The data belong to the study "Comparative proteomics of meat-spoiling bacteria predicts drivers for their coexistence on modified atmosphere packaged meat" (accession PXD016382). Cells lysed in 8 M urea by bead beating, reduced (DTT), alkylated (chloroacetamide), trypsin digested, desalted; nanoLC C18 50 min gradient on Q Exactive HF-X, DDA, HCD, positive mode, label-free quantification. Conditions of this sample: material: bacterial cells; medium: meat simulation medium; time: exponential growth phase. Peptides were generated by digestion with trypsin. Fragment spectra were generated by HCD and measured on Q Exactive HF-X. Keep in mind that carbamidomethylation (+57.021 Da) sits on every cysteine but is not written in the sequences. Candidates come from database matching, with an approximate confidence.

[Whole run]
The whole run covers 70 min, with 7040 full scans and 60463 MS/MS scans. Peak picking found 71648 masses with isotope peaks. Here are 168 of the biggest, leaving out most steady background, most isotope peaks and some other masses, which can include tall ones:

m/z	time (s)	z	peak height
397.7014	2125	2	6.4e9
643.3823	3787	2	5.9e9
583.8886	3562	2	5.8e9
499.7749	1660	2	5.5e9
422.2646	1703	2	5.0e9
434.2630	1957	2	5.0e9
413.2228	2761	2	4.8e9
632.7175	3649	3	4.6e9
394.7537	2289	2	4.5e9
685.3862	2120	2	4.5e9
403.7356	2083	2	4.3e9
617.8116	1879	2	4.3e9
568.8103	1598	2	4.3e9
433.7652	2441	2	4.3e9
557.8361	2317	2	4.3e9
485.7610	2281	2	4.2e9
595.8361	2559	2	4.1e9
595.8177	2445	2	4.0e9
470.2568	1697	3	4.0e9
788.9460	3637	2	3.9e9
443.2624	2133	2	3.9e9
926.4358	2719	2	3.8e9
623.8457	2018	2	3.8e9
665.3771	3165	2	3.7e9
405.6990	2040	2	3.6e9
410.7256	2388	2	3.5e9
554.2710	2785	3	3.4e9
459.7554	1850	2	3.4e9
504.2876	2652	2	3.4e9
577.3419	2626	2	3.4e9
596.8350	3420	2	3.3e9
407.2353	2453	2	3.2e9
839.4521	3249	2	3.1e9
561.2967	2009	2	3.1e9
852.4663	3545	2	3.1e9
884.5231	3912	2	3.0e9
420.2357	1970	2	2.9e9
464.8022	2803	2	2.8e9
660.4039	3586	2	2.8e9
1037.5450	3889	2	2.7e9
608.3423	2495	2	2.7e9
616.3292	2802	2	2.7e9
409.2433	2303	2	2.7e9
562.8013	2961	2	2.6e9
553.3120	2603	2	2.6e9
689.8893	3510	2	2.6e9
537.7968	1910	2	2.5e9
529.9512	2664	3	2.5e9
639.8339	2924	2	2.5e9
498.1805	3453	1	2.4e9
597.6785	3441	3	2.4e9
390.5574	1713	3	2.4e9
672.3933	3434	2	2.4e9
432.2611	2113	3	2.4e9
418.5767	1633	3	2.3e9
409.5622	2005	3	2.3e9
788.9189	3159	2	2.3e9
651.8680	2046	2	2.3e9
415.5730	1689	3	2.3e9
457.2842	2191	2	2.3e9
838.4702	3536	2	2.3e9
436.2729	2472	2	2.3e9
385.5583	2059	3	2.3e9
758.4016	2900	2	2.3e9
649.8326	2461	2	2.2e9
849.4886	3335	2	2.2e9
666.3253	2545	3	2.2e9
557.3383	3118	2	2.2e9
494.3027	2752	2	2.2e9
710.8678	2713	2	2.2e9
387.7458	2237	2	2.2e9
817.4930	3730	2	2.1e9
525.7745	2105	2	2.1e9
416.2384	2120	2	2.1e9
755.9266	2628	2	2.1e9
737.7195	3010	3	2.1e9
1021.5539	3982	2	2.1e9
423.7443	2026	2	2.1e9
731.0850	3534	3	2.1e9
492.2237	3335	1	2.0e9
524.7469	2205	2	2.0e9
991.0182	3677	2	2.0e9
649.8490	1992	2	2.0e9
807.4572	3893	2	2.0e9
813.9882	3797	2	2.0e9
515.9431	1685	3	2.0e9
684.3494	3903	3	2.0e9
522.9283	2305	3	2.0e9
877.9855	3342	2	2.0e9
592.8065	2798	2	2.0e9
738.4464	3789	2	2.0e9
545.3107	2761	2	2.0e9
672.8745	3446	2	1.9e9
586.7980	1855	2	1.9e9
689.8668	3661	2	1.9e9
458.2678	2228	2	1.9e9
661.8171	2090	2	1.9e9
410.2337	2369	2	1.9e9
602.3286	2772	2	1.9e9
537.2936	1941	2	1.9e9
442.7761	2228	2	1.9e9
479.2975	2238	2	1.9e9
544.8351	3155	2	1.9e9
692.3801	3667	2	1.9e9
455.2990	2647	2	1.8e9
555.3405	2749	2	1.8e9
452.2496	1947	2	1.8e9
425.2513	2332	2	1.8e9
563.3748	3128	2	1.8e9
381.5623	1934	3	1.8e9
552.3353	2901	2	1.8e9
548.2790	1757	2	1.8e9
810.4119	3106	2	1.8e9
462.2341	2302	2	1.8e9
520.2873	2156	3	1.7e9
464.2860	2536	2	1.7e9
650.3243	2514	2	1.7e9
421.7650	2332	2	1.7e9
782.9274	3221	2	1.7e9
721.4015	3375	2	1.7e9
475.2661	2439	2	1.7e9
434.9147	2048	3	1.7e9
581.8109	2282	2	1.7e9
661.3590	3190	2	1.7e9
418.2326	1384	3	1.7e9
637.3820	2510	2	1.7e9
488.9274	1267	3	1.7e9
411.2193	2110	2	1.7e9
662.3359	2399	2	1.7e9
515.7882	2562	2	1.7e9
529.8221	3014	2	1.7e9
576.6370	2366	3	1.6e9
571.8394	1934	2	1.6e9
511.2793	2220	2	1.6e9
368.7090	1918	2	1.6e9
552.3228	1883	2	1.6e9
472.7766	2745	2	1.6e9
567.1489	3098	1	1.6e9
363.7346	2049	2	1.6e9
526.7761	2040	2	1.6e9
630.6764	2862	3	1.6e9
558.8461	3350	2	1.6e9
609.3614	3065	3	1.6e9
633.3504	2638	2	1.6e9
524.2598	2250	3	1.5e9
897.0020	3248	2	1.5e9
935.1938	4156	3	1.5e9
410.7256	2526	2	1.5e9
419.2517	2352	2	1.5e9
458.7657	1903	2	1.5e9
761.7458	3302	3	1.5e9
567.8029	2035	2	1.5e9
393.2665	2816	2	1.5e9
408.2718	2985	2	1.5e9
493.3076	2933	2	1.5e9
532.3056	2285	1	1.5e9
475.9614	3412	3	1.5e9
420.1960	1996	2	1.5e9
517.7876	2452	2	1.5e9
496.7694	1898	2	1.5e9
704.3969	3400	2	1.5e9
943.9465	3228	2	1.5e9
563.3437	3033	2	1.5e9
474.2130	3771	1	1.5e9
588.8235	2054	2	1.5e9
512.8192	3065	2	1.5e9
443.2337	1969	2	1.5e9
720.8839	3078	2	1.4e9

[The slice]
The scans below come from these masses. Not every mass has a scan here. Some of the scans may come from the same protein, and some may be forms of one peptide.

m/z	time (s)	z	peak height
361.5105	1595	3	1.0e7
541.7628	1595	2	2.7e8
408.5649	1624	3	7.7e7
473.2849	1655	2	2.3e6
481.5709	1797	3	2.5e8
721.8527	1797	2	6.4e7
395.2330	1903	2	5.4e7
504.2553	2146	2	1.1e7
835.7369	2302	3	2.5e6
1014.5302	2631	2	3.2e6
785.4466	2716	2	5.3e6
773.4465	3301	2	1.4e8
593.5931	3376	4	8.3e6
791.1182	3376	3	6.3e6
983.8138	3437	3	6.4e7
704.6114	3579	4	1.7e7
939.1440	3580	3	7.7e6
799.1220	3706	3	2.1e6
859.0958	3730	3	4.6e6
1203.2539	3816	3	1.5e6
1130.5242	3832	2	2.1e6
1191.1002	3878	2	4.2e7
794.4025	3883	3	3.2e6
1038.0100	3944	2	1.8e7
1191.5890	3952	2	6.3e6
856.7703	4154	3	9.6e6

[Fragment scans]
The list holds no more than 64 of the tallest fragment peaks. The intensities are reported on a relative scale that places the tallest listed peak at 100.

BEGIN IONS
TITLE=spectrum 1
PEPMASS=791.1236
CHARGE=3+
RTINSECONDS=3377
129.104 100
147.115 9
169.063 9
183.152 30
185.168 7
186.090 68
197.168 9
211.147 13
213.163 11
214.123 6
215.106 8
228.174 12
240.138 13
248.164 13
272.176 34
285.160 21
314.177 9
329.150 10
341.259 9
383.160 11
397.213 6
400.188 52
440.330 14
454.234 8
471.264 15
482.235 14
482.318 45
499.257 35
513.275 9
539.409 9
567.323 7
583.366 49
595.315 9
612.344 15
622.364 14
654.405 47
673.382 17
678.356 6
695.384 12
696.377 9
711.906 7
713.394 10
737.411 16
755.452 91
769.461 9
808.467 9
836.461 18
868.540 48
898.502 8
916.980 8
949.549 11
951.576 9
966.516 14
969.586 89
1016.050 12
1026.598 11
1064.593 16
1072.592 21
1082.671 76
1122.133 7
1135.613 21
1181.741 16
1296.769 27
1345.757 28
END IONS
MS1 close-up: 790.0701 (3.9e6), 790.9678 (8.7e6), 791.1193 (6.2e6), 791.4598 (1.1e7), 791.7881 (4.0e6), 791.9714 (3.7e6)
Candidates: {"KVLVVDDEKPIADIVDFNLTK": "almost certain"}
From: Transcriptional regulatory protein WalR (walR, A0A1D2KJT5)
Assigned peaks: y1-H2O 129.104, y12 1345.757, y19++ 1072.592, y10 1135.613, y7 836.461, y12++ 673.382, y17++ 966.516, b4 440.330, y5 622.364, y2 248.164, b2-NH3 211.147, y18++ 1016.050, b2 228.174, b9 1026.598, y8 949.549, b7 769.461, b3 341.259, y1 147.115, int(VVD) 314.177, b8 898.502, y16++ 916.980, y20++ 1122.133, b13++ 711.906, int(PIAD) 397.213
Probable co-eluting peptide: ANVDVLTLTATPIPR, charge 2, m/z 790.97; its peaks: b2 186.090, y2 272.176, b3 285.160, b4 400.188, y4 482.318, b5 499.257, y5 583.366, b6 612.344, y6 654.405, b7 713.394, y7 755.452, y8 868.540, y9 969.586, y10 1082.671, y11 1181.741, y12 1296.769

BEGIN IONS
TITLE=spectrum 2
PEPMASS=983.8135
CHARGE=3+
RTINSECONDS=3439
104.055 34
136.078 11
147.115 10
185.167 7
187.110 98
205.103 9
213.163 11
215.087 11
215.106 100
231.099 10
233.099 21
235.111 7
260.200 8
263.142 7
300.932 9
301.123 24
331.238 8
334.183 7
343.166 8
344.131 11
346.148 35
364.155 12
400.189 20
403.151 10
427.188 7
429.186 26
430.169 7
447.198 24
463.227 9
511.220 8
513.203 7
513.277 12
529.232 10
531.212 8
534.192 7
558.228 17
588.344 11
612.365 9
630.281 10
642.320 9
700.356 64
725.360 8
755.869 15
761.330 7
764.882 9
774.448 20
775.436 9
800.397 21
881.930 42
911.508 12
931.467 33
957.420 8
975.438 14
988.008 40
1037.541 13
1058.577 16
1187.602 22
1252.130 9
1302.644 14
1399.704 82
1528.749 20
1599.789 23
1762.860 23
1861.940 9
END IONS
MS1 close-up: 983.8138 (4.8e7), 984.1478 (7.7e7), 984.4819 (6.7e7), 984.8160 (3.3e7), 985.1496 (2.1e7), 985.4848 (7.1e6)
Candidates: {"DVMTEGDQVIVYAEPEDFHSVQEALK": "almost certain"}
From: Probable transcriptional regulatory protein BTBSAS_20171 (BTBSAS_20171, A0A2X0RQ60)
Assigned peaks: b2 215.106, a2 187.110, y12 1399.704, y12++ 700.356, y15++ 881.930, y17++ 988.008, b3 346.148, imm. M 104.055, y16++ 931.467, b4-H2O 429.186, b4 447.198, y14 1599.789, y15 1762.860, y21++ 1187.602, y14++ 800.397, int(MT) 233.099, y13 1528.749, int(GDQV) 400.189, y7 774.448, b5-H2O 558.228, y9 1058.577, y13-H2O++ 755.869, y11 1302.644, y18++ 1037.541, y8 911.508, int(YAE) 364.155, int(VI) 213.163, y5 588.344, int(MT-H2O) 215.087, imm. Y 136.078, int(TEGD) 403.151, int(TE) 231.099, y1 147.115, int(MT-CO) 205.103, int(VYAE) 463.227, y13++ 764.882, y22++ 1252.130, y3 331.238, y2 260.200, int(DQV) 343.166, b9-H2O 957.420, int(AEPE) 427.188, int(VI-CO) 185.167, int(VYA) 334.183, int(YA) 235.111, int(VY) 263.142

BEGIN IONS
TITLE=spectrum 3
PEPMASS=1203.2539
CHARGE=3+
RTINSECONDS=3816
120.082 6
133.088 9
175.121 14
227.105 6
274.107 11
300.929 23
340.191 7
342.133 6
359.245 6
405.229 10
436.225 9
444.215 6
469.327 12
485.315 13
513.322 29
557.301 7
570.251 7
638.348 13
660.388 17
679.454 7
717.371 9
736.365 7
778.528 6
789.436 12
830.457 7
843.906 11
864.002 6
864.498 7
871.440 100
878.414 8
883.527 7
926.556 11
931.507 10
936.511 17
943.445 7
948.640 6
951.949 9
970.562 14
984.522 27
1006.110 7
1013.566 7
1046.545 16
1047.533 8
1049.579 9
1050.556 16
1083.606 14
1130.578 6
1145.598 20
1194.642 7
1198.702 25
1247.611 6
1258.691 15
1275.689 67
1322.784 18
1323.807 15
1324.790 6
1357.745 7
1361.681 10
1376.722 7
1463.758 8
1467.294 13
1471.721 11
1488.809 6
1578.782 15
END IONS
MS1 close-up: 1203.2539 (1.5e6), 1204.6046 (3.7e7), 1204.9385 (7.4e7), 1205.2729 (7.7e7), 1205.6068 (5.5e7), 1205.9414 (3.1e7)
Candidates: {"GSSDETYSELRYEGFGPNGAMVIVDTLTNNVNR at M+2": "more likely than not", "GSSDETYSELRYEGFGPN(+0.98)GAMVIVDTLTNNVNR at M+1": "less likely"}
Deamidation and a 13C precursor both add about 1 Da.
From: Probable transcriptional regulatory protein BTBSAS_20171 (BTBSAS_20171, A0A2X0RQ60)
Assigned peaks (top candidate): y10 1145.598, y9 1046.545, y11 1258.691, y1 175.121, y8 931.507, y6 717.371, y7 830.457, y12 1357.745, imm. F 120.082, y13 1488.809

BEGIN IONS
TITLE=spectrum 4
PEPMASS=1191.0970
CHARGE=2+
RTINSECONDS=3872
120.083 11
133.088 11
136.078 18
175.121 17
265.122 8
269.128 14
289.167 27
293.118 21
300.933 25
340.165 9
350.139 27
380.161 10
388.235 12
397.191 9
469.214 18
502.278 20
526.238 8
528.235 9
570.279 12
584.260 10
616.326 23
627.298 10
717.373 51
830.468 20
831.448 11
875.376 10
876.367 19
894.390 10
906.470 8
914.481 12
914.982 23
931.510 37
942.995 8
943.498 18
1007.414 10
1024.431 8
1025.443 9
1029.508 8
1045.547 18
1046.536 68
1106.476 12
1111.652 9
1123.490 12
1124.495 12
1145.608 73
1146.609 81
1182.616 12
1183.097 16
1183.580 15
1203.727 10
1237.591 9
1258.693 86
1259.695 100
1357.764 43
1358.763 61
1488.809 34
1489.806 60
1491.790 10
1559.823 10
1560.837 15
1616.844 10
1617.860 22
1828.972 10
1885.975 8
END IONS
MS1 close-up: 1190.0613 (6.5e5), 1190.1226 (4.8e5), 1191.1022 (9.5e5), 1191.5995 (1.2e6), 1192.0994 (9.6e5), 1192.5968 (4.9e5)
Candidates: {"YEGFGPNGAMVIVDTLTNNVNR": "almost certain"}
From: Probable transcriptional regulatory protein BTBSAS_20171 (BTBSAS_20171, A0A2X0RQ60)
Assigned peaks: y11 13C 1259.695, y11 1258.693, y10 13C 1146.609, y10 1145.608, y9 1046.536, y12 13C 1358.763, y13 13C 1489.806, y6 717.373, y12 1357.764, y8 931.510, y13 1488.809, y2 289.167, b3 350.139, y5 616.326, y17++ 13C 914.982, b2 293.118, y4 502.278, y7 830.468, b9-NH3 876.367, imm. Y 136.078, y1 175.121, y14 13C 1560.837, int(GPN) 269.128, y17++ 914.481, b11 13C 1124.495, b11-NH3 1106.476, b11 1123.490, int(PNGAMV) 570.279, y3 388.235, imm. F 120.083, y15 1616.844, b9-H2O 875.376, b10-NH3 1007.414, y14 1559.823, int(PNGA) 340.165, b10 13C 1025.443, b10 1024.431, a2 265.122, y9-NH3 1029.508, y18++ 942.995

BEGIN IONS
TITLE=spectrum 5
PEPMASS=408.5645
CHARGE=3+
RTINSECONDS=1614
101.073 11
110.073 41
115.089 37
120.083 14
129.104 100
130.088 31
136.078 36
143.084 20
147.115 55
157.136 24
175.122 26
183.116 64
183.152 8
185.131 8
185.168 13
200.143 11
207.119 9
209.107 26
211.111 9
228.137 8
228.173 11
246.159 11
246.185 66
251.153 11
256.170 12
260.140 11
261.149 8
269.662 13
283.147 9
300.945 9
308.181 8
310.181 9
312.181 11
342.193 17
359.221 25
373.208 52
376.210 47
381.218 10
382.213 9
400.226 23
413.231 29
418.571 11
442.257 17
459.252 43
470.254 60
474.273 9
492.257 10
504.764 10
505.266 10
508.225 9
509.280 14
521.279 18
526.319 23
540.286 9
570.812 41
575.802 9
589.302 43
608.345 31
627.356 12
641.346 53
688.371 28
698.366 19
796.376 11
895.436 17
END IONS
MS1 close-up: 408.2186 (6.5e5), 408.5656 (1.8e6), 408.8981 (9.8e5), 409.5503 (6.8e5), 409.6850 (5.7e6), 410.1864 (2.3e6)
Candidates: {"RGQQIDLTHR": "almost certain"}
From: Transcriptional regulatory protein WalR (walR, A0A1D2KJT5)
Assigned peaks: b4 470.254, y5 641.346, imm. H 110.073, y3 413.231, y1 175.122, y4 526.319, b6 698.366, b3 342.193, a4 442.257, imm. Q 101.073, y2 312.181, y3++ 207.119

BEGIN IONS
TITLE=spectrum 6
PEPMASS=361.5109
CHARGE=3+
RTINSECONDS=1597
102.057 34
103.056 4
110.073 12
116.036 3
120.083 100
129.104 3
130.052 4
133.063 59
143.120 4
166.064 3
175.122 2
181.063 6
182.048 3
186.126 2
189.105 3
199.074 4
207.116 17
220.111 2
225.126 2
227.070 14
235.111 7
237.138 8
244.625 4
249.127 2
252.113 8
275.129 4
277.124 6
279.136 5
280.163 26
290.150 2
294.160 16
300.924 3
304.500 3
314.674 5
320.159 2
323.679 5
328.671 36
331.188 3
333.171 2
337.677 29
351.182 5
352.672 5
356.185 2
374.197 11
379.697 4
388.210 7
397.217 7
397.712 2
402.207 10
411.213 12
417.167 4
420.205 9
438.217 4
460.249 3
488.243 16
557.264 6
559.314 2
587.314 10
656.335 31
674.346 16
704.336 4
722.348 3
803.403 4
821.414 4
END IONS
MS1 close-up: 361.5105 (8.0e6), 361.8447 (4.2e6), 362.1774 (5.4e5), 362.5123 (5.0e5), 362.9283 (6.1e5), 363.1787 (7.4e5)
Candidates: {"VHHNVSFEN": "almost certain"}
From: Probable transcriptional regulatory protein BTBSAS_20171 (BTBSAS_20171, A0A2X0RQ60)
Assigned peaks: imm. F 120.083, y1 133.063, b6-H2O++ 328.671, imm. E 102.057, b6-H2O 656.335, b6++ 337.677, int(SF-CO) 207.116, b4 488.243, b6 674.346, b5++ 294.160, b7++ 411.213, imm. H 110.073, b3 374.197, b5 587.314, b7-H2O++ 402.207, b2 237.138, int(HN) 252.113, int(SF) 235.111, int(FE) 277.124, int(HNV) 351.182, b7 821.414, b4++ 244.625, int(HNVS) 438.217, b7-H2O 803.403, int(HH) 275.129, y1-NH3 116.036, a4 460.249, int(FE-CO) 249.127, b3-H2O 356.185, a5 559.314

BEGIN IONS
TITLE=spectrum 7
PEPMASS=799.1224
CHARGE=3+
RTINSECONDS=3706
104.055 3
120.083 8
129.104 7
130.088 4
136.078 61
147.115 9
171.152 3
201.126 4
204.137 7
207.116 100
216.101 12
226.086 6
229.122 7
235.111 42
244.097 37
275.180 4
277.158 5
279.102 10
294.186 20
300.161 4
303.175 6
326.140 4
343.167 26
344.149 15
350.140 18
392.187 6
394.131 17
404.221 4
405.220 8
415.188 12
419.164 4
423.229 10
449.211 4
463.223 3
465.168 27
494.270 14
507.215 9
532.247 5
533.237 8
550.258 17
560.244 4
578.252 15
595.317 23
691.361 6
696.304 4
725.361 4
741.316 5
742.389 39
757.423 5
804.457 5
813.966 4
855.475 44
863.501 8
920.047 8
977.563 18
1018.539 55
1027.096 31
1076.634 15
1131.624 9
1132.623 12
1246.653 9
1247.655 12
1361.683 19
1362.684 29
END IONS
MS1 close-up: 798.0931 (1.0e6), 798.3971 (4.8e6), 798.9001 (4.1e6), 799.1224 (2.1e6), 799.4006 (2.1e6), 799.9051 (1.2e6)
Candidates: {"NEVVDIVIRPEDLVLTSVAEGK": "almost certain"}
From: ABC transporter ATP-binding protein (potA, A0A1D2K0H1)
Assigned peaks: b2 244.097, y19++ 1027.096, b3 343.167, y18++ 977.563, y20++ 1076.634, a2 216.101, y1 147.115, y16++ 863.501, y17++ 920.047, y2 204.137, y1-H2O 129.104, b2-H2O 226.086, y8 804.457, y14++ 757.423, b3-NH3 326.140, y4 404.221, y15++ 813.966, y1-NH3 130.088, int(VAE) 300.161
Probable co-eluting peptide: AYDDLYLFTAEFK, charge 2, m/z 798.40; its peaks: b2 235.111, y2 294.186, b3 350.140, y3 423.229, b4 465.168, y4 494.270, b5 578.252, y5 595.317, b6 741.316, y6 742.389, y7 855.475, y8 1018.539, y9 1131.624, y10 1246.653, y11 1361.683

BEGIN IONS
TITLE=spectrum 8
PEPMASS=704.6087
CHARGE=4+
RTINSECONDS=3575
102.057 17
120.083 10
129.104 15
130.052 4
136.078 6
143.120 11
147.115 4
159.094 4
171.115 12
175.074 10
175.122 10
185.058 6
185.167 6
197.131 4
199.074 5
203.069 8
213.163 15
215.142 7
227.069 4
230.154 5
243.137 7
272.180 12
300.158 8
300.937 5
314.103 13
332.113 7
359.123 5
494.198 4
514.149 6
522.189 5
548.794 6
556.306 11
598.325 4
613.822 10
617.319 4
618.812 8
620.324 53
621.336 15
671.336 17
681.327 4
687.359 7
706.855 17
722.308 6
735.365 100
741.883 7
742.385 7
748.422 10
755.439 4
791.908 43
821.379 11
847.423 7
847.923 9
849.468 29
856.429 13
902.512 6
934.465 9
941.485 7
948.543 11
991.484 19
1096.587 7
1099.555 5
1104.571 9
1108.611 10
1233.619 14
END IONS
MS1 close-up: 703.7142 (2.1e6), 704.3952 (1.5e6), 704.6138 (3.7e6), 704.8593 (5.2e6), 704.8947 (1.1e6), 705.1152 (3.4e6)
Candidates: {"DSEFDKVLGLELGADDYVTKPFSNR": "almost certain"}
From: Transcriptional regulatory protein WalR (walR, A0A1D2KJT5)
Assigned peaks: y13++ 735.365, y5 620.324, y14++ 791.908, y7 849.468, b9 991.484, y12++ 706.855, imm. E 102.057, y11++ 671.336, int(VL) 213.163, b11 1233.619, b3-H2O 314.103, y15++ 856.429, int(LG) 171.115, y9++ 556.306, int(LG-CO) 143.120, y8 948.543, b7 821.379, a2 175.074, y6 748.422, y1 175.122, y10++ 613.822, imm. F 120.083, b8 934.465, b10 1104.571, y15-NH3++ 847.923, b2 203.069, int(GLE) 300.158, b3 332.113, int(LE-CO) 215.142, y17++ 941.485, y15-H2O++ 847.423, int(LE) 243.137, int(VL-CO) 185.167, b6 722.308, b2-H2O 185.058, imm. Y 136.078, int(TK) 230.154, int(GADD) 359.123

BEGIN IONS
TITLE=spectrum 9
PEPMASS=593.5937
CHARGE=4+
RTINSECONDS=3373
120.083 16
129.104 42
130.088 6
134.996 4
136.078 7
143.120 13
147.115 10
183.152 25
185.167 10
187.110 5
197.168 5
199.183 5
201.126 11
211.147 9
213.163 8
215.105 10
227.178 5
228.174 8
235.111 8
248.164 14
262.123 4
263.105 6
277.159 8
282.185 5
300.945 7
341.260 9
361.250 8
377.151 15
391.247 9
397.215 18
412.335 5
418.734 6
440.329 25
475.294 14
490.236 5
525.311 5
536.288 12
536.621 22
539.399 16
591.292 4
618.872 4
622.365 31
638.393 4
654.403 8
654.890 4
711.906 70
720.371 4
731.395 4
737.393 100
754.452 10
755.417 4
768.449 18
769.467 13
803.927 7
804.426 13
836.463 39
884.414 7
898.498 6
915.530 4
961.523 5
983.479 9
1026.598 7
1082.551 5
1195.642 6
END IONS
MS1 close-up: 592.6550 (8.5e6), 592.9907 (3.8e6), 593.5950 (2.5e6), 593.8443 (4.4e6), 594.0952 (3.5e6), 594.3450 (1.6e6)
Same neutral mass as scan 1, at another charge and at about the same time. Recurring here: scan 1's b4, b8, b9, b13++, y1, y2, y5 and y7.
Candidates: {"KVLVVDDEKPIADIVDFNLTK": "almost certain"}
From: Transcriptional regulatory protein WalR (walR, A0A1D2KJT5)
Assigned peaks: y6 737.393, b13++ 711.906, y1-H2O 129.104, y7 836.463, y5 622.365, b4 440.329, int(PIAD) 397.215, b14++ 768.449, imm. F 120.083, b5 539.399, int(DFN) 377.151, y2 248.164, y4 475.294, y1 147.115, int(VD) 215.105, int(VL-CO) 185.167, b3 341.260, b2-NH3 211.147, y3 361.250, b2 228.174, int(DF-CO) 235.111, int(VL) 213.163, b9 1026.598, int(DF) 263.105, y1-NH3 130.088, b8 898.498, y7++ 418.734, int(PIA) 282.185, int(VD-CO) 187.110, int(DFNL) 490.236, a4 412.335, b11++ 618.872, int(FN) 262.123, y6-NH3 720.371

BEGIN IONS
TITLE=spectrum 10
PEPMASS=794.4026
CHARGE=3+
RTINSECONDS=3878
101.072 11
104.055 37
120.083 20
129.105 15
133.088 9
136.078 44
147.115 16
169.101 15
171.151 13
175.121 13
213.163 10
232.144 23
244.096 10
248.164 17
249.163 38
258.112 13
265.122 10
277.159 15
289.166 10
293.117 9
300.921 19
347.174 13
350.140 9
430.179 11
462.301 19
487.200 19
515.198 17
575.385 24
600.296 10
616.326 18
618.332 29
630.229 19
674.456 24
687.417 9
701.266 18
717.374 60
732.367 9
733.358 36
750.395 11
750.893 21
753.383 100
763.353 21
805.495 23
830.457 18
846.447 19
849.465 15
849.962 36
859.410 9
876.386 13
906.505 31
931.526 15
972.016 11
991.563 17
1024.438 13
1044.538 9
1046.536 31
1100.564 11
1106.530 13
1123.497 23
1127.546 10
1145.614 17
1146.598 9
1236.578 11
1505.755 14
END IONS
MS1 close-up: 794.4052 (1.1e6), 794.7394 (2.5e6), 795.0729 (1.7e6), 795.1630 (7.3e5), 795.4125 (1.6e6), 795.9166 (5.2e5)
The same neutral mass as scan 4, in a different charge state and at about the same time. The peaks in common include that scan's b11, y1, y2, y5, y6, y7, y9 and y10.
Candidates: {"YEGFGPNGAMVIVDTLTNNVNR": "almost certain"}
From: Probable transcriptional regulatory protein BTBSAS_20171 (BTBSAS_20171, A0A2X0RQ60)
Assigned peaks: y6 717.374, imm. Y 136.078, imm. M 104.055, y9 1046.536, b11 1123.497, imm. F 120.083, y5 616.326, y7 830.457, y10 1145.614, b10 1024.438, y1 175.121, y21-H2O++ 1100.564, b12 1236.578, y2 289.166, a2 265.122, b3 350.140, b2 293.117

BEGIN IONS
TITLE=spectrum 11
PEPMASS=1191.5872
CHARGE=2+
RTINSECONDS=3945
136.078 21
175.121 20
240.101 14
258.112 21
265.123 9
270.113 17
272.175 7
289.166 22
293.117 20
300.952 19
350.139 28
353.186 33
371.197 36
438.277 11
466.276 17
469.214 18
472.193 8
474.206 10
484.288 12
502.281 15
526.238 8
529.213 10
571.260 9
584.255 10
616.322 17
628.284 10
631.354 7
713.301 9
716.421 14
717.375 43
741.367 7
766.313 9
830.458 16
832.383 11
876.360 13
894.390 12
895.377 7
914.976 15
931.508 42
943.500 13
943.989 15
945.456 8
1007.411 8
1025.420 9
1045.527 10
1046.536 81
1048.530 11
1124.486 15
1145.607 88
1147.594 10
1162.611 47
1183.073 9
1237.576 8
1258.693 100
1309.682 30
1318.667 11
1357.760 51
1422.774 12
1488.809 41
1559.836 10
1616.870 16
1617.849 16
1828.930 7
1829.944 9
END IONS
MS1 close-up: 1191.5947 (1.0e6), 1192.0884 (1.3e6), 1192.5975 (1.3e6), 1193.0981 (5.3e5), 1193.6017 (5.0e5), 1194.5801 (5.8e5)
Compared with scan 10, the neutral mass is about 0.97 Da heavier. Recurring here: scan 10's b3, y1, y2, y5, y6, y7, y9 and y10. Moved by the same mass: that scan's b10 to 1025.420, b11 to 1124.486, b12 to 1237.576.
Candidates: {"YEGFGPN(+0.98)GAMVIVDTLTNNVNR": "almost certain"}
From: Probable transcriptional regulatory protein BTBSAS_20171 (BTBSAS_20171, A0A2X0RQ60)
Assigned peaks: y11 1258.693, y10 1145.607, y9 1046.536, y12 1357.760, y6 717.375, y8 931.508, y13 1488.809, b3 350.139, y2 289.166, imm. Y 136.078, b2 293.117, y1 175.121, y5 616.322, int(GPN(+0.98)) 270.113, y15 1616.870, y7 830.458, b11 1124.486, y4 502.281, y17++ 914.976, b9-H2O 876.360, y14 1559.836, y20++ 1045.527, y17 13C 1829.944, b10 1025.420, int(PN(+0.98)GAMV) 571.260, prec-NH3++ 1183.073, b7 766.313, a2 265.123, b12 1237.576, int(PN(+0.98)GAM) 472.193, b10-H2O 1007.411, y17 1828.930

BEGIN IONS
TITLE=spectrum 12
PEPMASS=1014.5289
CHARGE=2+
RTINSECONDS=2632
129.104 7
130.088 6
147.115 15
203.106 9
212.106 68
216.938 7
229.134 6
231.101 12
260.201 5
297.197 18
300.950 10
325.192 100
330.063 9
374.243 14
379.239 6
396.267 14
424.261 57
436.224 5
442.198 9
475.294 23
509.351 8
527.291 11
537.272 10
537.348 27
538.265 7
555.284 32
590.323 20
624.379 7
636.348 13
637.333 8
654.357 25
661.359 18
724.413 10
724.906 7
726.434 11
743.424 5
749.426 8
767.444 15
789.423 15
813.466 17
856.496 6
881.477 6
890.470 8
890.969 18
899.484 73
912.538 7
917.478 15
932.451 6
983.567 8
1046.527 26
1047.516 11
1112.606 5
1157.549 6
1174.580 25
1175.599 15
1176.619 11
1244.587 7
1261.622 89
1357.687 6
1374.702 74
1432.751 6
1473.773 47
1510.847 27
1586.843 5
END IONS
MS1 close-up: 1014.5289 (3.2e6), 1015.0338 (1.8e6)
Candidates: {"TEPNIVLSQEQQADTNIK": "almost certain"}
From: PASTA domain-containing protein (CNY62_05020, A0A291BXH5)
Assigned peaks: int(PNI) 325.192, y11 1261.622, y12 1374.702, y16++ 899.484, int(PN) 212.106, int(PNIV) 424.261, y13 1473.773, b5 555.284, int(PNIVL) 537.348, y9 1046.527, y10 1174.580, b6 654.357, y4 475.294, y5 590.323, y16-NH3++ 890.969, y6 661.359, y8 917.478, y7 789.423, y1 147.115, b7 767.444, y3 374.243, b6-H2O 636.348, b2 231.101, a5 527.291, b5-H2O 537.272, a2 203.106, b4 442.198, y16-H2O++ 890.470, b7-H2O 749.426, b6-NH3 637.333, int(PNIVLS) 624.379, y11-NH3 1244.587, b5-NH3 538.265, y1-H2O 129.104, y12-NH3 1357.687, y10-NH3 1157.549, y1-NH3 130.088, y14 1586.843, y2 260.201

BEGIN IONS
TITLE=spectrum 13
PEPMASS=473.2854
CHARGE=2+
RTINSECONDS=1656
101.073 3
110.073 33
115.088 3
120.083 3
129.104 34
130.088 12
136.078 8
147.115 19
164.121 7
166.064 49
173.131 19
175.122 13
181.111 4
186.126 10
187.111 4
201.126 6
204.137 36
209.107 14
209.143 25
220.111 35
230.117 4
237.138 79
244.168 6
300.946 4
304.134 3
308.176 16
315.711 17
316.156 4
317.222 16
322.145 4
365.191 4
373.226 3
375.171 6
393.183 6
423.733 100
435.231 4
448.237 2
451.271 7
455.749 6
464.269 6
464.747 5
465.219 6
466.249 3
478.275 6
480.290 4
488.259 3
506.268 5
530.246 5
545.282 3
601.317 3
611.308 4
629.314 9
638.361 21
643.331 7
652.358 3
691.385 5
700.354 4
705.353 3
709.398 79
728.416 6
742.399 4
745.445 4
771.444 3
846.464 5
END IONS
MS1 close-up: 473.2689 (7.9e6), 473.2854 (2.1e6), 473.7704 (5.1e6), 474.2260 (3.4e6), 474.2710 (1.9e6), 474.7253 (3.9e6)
Candidates: {"TVDVTVRR": "more likely than not"}
From: Transcriptional regulatory protein WalR (walR, A0A1D2KJT5), if the peptide is right
Assigned peaks: a2 173.131, y5++ 315.711, y1 175.122, y6-NH3 728.416, b2 201.126, y6 745.445, b3 316.156, b7 771.444, y6++ 373.226
Probable co-eluting peptide: VHAGTYLGK, charge 2, m/z 473.27; its peaks: y1 147.115, y2 204.137, b2 237.138, b3 308.176, y3 317.222, b5 466.249, y4 480.290, b6 629.314, y6 638.361, y7 709.398, b7 742.399, y8 846.464

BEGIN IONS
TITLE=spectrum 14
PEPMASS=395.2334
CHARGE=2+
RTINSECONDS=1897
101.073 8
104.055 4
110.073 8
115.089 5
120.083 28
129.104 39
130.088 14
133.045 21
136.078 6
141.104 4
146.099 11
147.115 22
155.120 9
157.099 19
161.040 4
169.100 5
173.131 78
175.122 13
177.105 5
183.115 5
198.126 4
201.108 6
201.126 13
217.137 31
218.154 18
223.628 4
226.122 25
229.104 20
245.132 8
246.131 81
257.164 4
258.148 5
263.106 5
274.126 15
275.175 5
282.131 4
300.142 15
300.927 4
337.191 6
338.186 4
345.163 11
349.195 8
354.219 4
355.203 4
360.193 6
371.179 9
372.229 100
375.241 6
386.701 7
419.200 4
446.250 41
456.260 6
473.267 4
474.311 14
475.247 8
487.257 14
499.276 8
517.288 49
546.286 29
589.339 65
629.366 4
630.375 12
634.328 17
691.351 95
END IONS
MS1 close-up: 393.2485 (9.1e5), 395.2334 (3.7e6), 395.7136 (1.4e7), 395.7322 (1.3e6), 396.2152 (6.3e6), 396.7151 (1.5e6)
Candidates: {"TVDVTVR": "highly likely"}
From: Transcriptional regulatory protein WalR (walR, A0A1D2KJT5)
Assigned peaks: a2 173.131, y5 589.339, y4 474.311, b2 201.126, y1 175.122, y3 375.241, b2-H2O 183.115, y2-NH3 257.164

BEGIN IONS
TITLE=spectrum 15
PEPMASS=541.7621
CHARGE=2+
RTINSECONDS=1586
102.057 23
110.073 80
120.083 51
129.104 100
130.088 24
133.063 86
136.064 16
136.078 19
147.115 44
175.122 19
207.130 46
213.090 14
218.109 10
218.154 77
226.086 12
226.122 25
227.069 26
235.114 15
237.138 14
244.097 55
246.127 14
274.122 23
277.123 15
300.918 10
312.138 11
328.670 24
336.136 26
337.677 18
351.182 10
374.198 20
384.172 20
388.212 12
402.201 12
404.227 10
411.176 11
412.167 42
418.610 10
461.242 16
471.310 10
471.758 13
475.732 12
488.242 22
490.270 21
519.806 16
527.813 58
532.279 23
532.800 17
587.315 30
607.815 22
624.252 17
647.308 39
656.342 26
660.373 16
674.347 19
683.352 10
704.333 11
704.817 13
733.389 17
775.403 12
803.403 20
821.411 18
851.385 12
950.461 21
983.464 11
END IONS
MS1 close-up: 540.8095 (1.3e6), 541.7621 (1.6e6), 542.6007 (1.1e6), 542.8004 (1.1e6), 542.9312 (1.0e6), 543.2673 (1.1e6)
The same neutral mass as scan 6, at another charge and at about the same time. Recurring here: that scan's b2, b3, b4, b5, b6, b6++, b7 and y1.
Candidates: {"VHHNVSFEN": "almost certain"}
From: Probable transcriptional regulatory protein BTBSAS_20171 (BTBSAS_20171, A0A2X0RQ60)
Assigned peaks: y1 133.063, imm. H 110.073, y2-H2O 244.097, imm. F 120.083, b5 587.315, b6-H2O 656.342, b6-H2O++ 328.670, imm. E 102.057, b4 488.242, b8 950.461, b3 374.198, b7-H2O 803.403, b6 674.347, b7 821.411, b6++ 337.677, b2 237.138, b7-H2O++ 402.201, b8++ 475.732, int(HNV) 351.182

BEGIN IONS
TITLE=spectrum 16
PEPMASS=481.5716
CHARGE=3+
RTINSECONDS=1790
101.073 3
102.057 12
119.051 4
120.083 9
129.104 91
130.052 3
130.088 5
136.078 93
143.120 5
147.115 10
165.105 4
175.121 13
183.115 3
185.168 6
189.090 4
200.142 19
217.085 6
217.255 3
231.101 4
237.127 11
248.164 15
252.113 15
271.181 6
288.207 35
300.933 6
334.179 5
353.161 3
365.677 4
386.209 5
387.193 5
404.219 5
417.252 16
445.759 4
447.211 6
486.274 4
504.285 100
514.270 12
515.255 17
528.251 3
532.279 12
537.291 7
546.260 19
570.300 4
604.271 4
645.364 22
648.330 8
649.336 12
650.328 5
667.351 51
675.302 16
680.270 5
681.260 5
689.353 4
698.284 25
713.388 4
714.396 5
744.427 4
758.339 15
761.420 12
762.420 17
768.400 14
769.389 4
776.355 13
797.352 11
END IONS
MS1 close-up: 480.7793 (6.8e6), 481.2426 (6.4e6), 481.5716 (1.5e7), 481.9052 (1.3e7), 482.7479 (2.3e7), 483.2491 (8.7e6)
Candidates: {"AKGSSDETYSELR": "almost certain"}
From: Probable transcriptional regulatory protein BTBSAS_20171 (BTBSAS_20171, A0A2X0RQ60)
Assigned peaks: y4 504.285, imm. Y 136.078, y5 667.351, y2 288.207, b6 546.260, b2 200.142, y3 417.252, b7 675.302, b8-H2O 758.339, y6 768.400, y1 175.121, b8 776.355, imm. E 102.057, y5-H2O 649.336, b3-H2O++ 120.083, int(SE) 217.085, y2-NH3 271.181, y5++ 334.179, y5-NH3 650.328, y4-H2O 486.274, int(SE-CO) 189.090, int(ET) 231.101, b2-NH3 183.115, b6-H2O 528.251
Probable co-eluting peptide: NHTETDVLQQEK, charge 3, m/z 481.24; its peaks: y1 147.115, b2 252.113, b3 353.161, y3 404.219, y4 532.279, y5 645.364, b6 698.284, b7 797.352

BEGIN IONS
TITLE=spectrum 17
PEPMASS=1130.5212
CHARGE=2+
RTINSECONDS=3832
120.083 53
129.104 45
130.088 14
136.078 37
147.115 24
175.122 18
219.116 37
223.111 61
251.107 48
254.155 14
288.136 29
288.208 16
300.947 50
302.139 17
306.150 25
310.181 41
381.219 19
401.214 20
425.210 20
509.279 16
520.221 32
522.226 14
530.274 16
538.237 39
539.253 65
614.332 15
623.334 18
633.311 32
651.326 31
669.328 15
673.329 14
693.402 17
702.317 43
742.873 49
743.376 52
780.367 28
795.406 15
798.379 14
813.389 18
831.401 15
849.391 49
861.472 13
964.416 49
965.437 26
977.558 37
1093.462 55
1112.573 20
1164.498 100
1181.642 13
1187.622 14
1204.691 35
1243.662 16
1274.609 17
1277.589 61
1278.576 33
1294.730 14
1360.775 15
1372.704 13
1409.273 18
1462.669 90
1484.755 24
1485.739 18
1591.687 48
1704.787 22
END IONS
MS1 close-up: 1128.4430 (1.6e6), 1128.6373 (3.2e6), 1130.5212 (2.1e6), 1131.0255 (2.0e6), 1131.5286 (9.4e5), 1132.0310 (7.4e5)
Candidates: {"SYFGTLEGQLAEDFYNDYK": "almost certain"}
From: PASTA domain-containing protein (CNY62_05020, A0A291BXH5)
Assigned peaks: y9 1164.498, y12 1462.669, y4 539.253, y10 1277.589, a2 223.111, y8 1093.462, imm. F 120.083, y7 964.416, y6 849.391, b2 251.107, y1-H2O 129.104, y5 702.317, y2 310.181, b5-H2O 538.237, imm. Y 136.078, b6-H2O 651.326, int(FGT-H2O) 288.136, b7-H2O 780.367, int(FGT) 306.150, y1 147.115, y14 1704.787, y3 425.210, b6 669.328, b7 798.379, y1-NH3 130.088, y4-NH3 522.226

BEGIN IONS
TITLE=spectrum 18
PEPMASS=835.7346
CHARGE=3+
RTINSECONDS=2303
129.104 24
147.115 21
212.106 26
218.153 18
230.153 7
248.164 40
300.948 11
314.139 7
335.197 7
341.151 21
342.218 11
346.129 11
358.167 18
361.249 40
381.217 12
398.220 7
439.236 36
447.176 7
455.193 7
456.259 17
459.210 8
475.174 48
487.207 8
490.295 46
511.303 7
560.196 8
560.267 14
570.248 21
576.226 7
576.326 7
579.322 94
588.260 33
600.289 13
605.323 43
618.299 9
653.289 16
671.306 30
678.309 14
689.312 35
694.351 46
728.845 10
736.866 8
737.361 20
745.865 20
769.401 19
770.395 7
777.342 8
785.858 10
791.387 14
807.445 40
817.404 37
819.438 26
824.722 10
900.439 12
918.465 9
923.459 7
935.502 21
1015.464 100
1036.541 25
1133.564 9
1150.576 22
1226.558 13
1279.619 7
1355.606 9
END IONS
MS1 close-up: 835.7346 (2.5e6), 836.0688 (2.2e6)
Candidates: {"KAAANPTDMDPNENTQIDPTYAK": "almost certain"}
From: PASTA domain-containing protein (CNY62_05020, A0A291BXH5)
Assigned peaks: b10 1015.464, y5 579.322, y6 694.351, y7 807.445, b5-NH3 439.236, int(NP) 212.106, y9 1036.541, y1-H2O 129.104, y10 1150.576, y8 935.502, int(PNE) 341.151, y1 147.115, y13-NH3++ 737.361, y13++ 745.865, b8 769.401, y2 218.153, b5 456.259, b13++ 678.309, b12 1226.558, b9 900.439, y3 381.217, b4 342.218, b15++ 785.858, y8-NH3 918.465, y10-NH3 1133.564, b13 1355.606, y13-H2O++ 736.866, b15-NH3++ 777.342, y11 1279.619, int(PNEN) 455.193, int(PTD) 314.139

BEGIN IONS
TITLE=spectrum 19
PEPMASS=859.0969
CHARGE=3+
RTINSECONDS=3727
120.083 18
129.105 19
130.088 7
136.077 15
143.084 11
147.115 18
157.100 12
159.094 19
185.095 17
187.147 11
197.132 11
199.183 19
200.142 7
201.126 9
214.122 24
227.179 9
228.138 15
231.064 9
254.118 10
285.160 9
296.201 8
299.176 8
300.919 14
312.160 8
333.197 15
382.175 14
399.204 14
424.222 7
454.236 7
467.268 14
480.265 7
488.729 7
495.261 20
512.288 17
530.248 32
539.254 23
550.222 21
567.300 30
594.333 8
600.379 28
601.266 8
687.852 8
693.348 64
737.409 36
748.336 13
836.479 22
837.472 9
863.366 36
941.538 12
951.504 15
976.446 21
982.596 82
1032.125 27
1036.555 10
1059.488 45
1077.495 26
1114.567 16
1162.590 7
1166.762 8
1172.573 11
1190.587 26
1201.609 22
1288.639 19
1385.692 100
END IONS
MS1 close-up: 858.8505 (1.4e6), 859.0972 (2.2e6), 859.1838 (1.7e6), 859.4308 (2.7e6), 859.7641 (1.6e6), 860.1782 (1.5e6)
Candidates: {"DDGGKQFDITLPSSYDVGISFWK": "almost certain"}
From: N-acetyltransferase (BTBSAS_280016, A0A1D2K1M5)
Assigned peaks: y12 1385.692, y12++ 693.348, b10-H2O 1059.488, b8 863.366, y6 737.409, b10-H2O++ 530.248, y4 567.300, b11 1190.587, b10 1077.495, b10++ 539.254, y7 836.479, y10 1201.609, int(PSSYD) 550.222, b9 976.446, y1-H2O 129.105, imm. W 159.094, y11 1288.639, imm. F 120.083, y1 147.115, int(PS) 185.095, y9 1114.567, y8 951.504, imm. Y 136.077, y2 333.197, b7 748.336, int(VG) 157.100, b11-H2O 1172.573, int(IS) 201.126, b2 231.064, b6 601.266, y3 480.265, b9++ 488.729, y1-NH3 130.088, a11 1162.590

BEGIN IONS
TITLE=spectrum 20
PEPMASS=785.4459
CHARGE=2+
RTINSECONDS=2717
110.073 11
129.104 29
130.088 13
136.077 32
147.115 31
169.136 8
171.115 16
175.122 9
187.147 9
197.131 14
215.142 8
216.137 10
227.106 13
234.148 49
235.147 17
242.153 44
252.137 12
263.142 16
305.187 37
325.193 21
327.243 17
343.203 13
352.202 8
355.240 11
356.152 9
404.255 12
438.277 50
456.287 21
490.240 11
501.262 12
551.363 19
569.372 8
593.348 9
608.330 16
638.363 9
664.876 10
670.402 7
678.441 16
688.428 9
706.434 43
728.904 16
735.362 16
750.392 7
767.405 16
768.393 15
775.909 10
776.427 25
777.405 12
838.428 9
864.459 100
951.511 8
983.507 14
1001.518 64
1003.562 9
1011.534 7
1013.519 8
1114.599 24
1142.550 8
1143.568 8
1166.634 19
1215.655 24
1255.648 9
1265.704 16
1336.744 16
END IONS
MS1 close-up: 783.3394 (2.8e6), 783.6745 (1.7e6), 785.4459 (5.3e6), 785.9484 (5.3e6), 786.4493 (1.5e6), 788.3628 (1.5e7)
Candidates: {"IGALTIHPEAYVASK": "almost certain"}
From: Transcriptional regulatory protein WalR (walR, A0A1D2KJT5)
Assigned peaks: y8 864.459, y9 1001.518, b5-H2O 438.277, y2 234.148, b3 242.153, b7 706.434, y3 305.187, imm. Y 136.077, y1 147.115, y1-H2O 129.104, y10 1114.599, y11 1215.655, b5 456.287, b6-H2O 551.363, b11 1166.634, a4 327.243, int(YV-CO) 235.147, b2 171.115, b12 1265.704, a7 678.441, y7 767.405, int(YV) 263.142, y14++ 728.904, b13 1336.744, y11++ 608.330, y9-H2O 983.507, int(LT-H2O) 197.131, int(GALT) 343.203, y1-NH3 130.088, int(PE) 227.106, y4 404.255, y9++ 501.262, b4 355.240, imm. H 110.073, y2-H2O 216.137, y12++ 664.876, int(LT-CO) 187.147, b10 1003.562, b7-H2O 688.428, y6 638.363, int(TIH) 352.202, int(LT) 215.142, b6 569.372

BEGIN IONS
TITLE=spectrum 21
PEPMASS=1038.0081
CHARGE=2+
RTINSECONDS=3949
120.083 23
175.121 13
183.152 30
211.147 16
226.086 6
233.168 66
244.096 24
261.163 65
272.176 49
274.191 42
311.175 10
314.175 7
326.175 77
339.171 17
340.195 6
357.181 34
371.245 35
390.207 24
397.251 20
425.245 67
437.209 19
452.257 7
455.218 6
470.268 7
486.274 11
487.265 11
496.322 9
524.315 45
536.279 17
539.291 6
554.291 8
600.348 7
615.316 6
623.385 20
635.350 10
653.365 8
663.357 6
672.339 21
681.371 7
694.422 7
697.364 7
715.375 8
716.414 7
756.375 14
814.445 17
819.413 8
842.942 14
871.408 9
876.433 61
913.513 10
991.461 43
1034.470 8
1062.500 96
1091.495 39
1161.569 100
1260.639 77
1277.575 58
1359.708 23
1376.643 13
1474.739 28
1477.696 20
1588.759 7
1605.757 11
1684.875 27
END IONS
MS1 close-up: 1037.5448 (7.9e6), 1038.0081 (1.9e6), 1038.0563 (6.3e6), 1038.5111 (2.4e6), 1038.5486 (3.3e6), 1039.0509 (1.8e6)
Candidates: {"ENLLQTVWGYDYFGDVR": "almost certain"}
From: Transcriptional regulatory protein WalR (walR, A0A1D2KJT5)
Assigned peaks: y10 1277.575, y2 274.191, y9 1091.495, b3 357.181, b2 244.096, imm. F 120.083, y12 1477.696, b3-H2O 339.171, y6 756.375, y1 175.121, y11 1376.643, y13 1605.757, y7 871.408, y8 1034.470, b4 470.268, b4-H2O 452.257, b6-H2O 681.371, b2-H2O 226.086
Probable co-eluting peptide: FLEPIDVVVADGFGEDVPR, charge 2, m/z 1037.54; its peaks: b2 261.163, y2 272.176, y3 371.245, b3 390.207, y4 486.274, b4 487.265, b5 600.348, y5 615.316, y6 672.339, b6 715.375, b7 814.445, y7 819.413, y8 876.433, b8 913.513, y9 991.461, y10 1062.500, y11 1161.569, y12 1260.639, y13 1359.708, y14 1474.739, y16 1684.875

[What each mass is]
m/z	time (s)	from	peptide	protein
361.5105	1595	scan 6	VHHNVSFEN	Probable transcriptional regulatory protein BTBSAS_20171 (A0A2X0RQ60)
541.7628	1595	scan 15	VHHNVSFEN	Probable transcriptional regulatory protein BTBSAS_20171 (A0A2X0RQ60)
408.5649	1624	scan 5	RGQQIDLTHR	walR
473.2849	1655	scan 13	TVDVTVRR (uncertain)	walR, if the peptide is right
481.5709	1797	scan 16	AKGSSDETYSELR	Probable transcriptional regulatory protein BTBSAS_20171 (A0A2X0RQ60)
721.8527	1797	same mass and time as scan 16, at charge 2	AKGSSDETYSELR	Probable transcriptional regulatory protein BTBSAS_20171 (A0A2X0RQ60)
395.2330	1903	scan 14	TVDVTVR	walR
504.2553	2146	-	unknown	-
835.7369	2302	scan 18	KAAANPTDMDPNENTQIDPTYAK	PASTA domain-containing protein (A0A291BXH5)
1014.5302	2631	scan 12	TEPNIVLSQEQQADTNIK	PASTA domain-containing protein (A0A291BXH5)
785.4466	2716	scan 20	IGALTIHPEAYVASK	walR
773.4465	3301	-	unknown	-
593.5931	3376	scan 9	KVLVVDDEKPIADIVDFNLTK	walR
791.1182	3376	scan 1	KVLVVDDEKPIADIVDFNLTK	walR
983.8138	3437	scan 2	DVMTEGDQVIVYAEPEDFHSVQEALK	Probable transcriptional regulatory protein BTBSAS_20171 (A0A2X0RQ60)
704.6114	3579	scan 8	DSEFDKVLGLELGADDYVTKPFSNR	walR
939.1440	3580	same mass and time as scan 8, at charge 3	DSEFDKVLGLELGADDYVTKPFSNR	walR
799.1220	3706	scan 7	NEVVDIVIRPEDLVLTSVAEGK	potA
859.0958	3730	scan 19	DDGGKQFDITLPSSYDVGISFWK	N-acetyltransferase (A0A1D2K1M5)
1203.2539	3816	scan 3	GSSDETYSELRYEGFGPNGAMVIVDTLTNNVNR at M+2 (uncertain)	Probable transcriptional regulatory protein BTBSAS_20171 (A0A2X0RQ60)
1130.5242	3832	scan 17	SYFGTLEGQLAEDFYNDYK	PASTA domain-containing protein (A0A291BXH5)
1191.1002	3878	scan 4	YEGFGPNGAMVIVDTLTNNVNR	Probable transcriptional regulatory protein BTBSAS_20171 (A0A2X0RQ60)
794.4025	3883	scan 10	YEGFGPNGAMVIVDTLTNNVNR	Probable transcriptional regulatory protein BTBSAS_20171 (A0A2X0RQ60)
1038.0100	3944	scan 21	ENLLQTVWGYDYFGDVR	walR
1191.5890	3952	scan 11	YEGFGPN(+0.98)GAMVIVDTLTNNVNR	Probable transcriptional regulatory protein BTBSAS_20171 (A0A2X0RQ60)
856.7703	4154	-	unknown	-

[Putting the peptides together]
- Scans 1, 5, 8, 9, 14, 20 and 21: 6 peptides of Transcriptional regulatory protein WalR (walR, A0A1D2KJT5). These scans cover residues 5-25, 84-108, 138-162 and 181-204 of its 236 residues. Scan 13 may belong here too.
- Scans 2, 3, 4, 6, 10, 11, 15 and 16: 5 peptides of Probable transcriptional regulatory protein BTBSAS_20171 (BTBSAS_20171, A0A2X0RQ60). These scans cover residues 71-105, 160-185 and 231-239 of its 239 residues.
- Scans 12, 17 and 18: 3 peptides of PASTA domain-containing protein (CNY62_05020, A0A291BXH5). These scans cover residues 75-97, 161-178 and 405-423 of its 515 residues.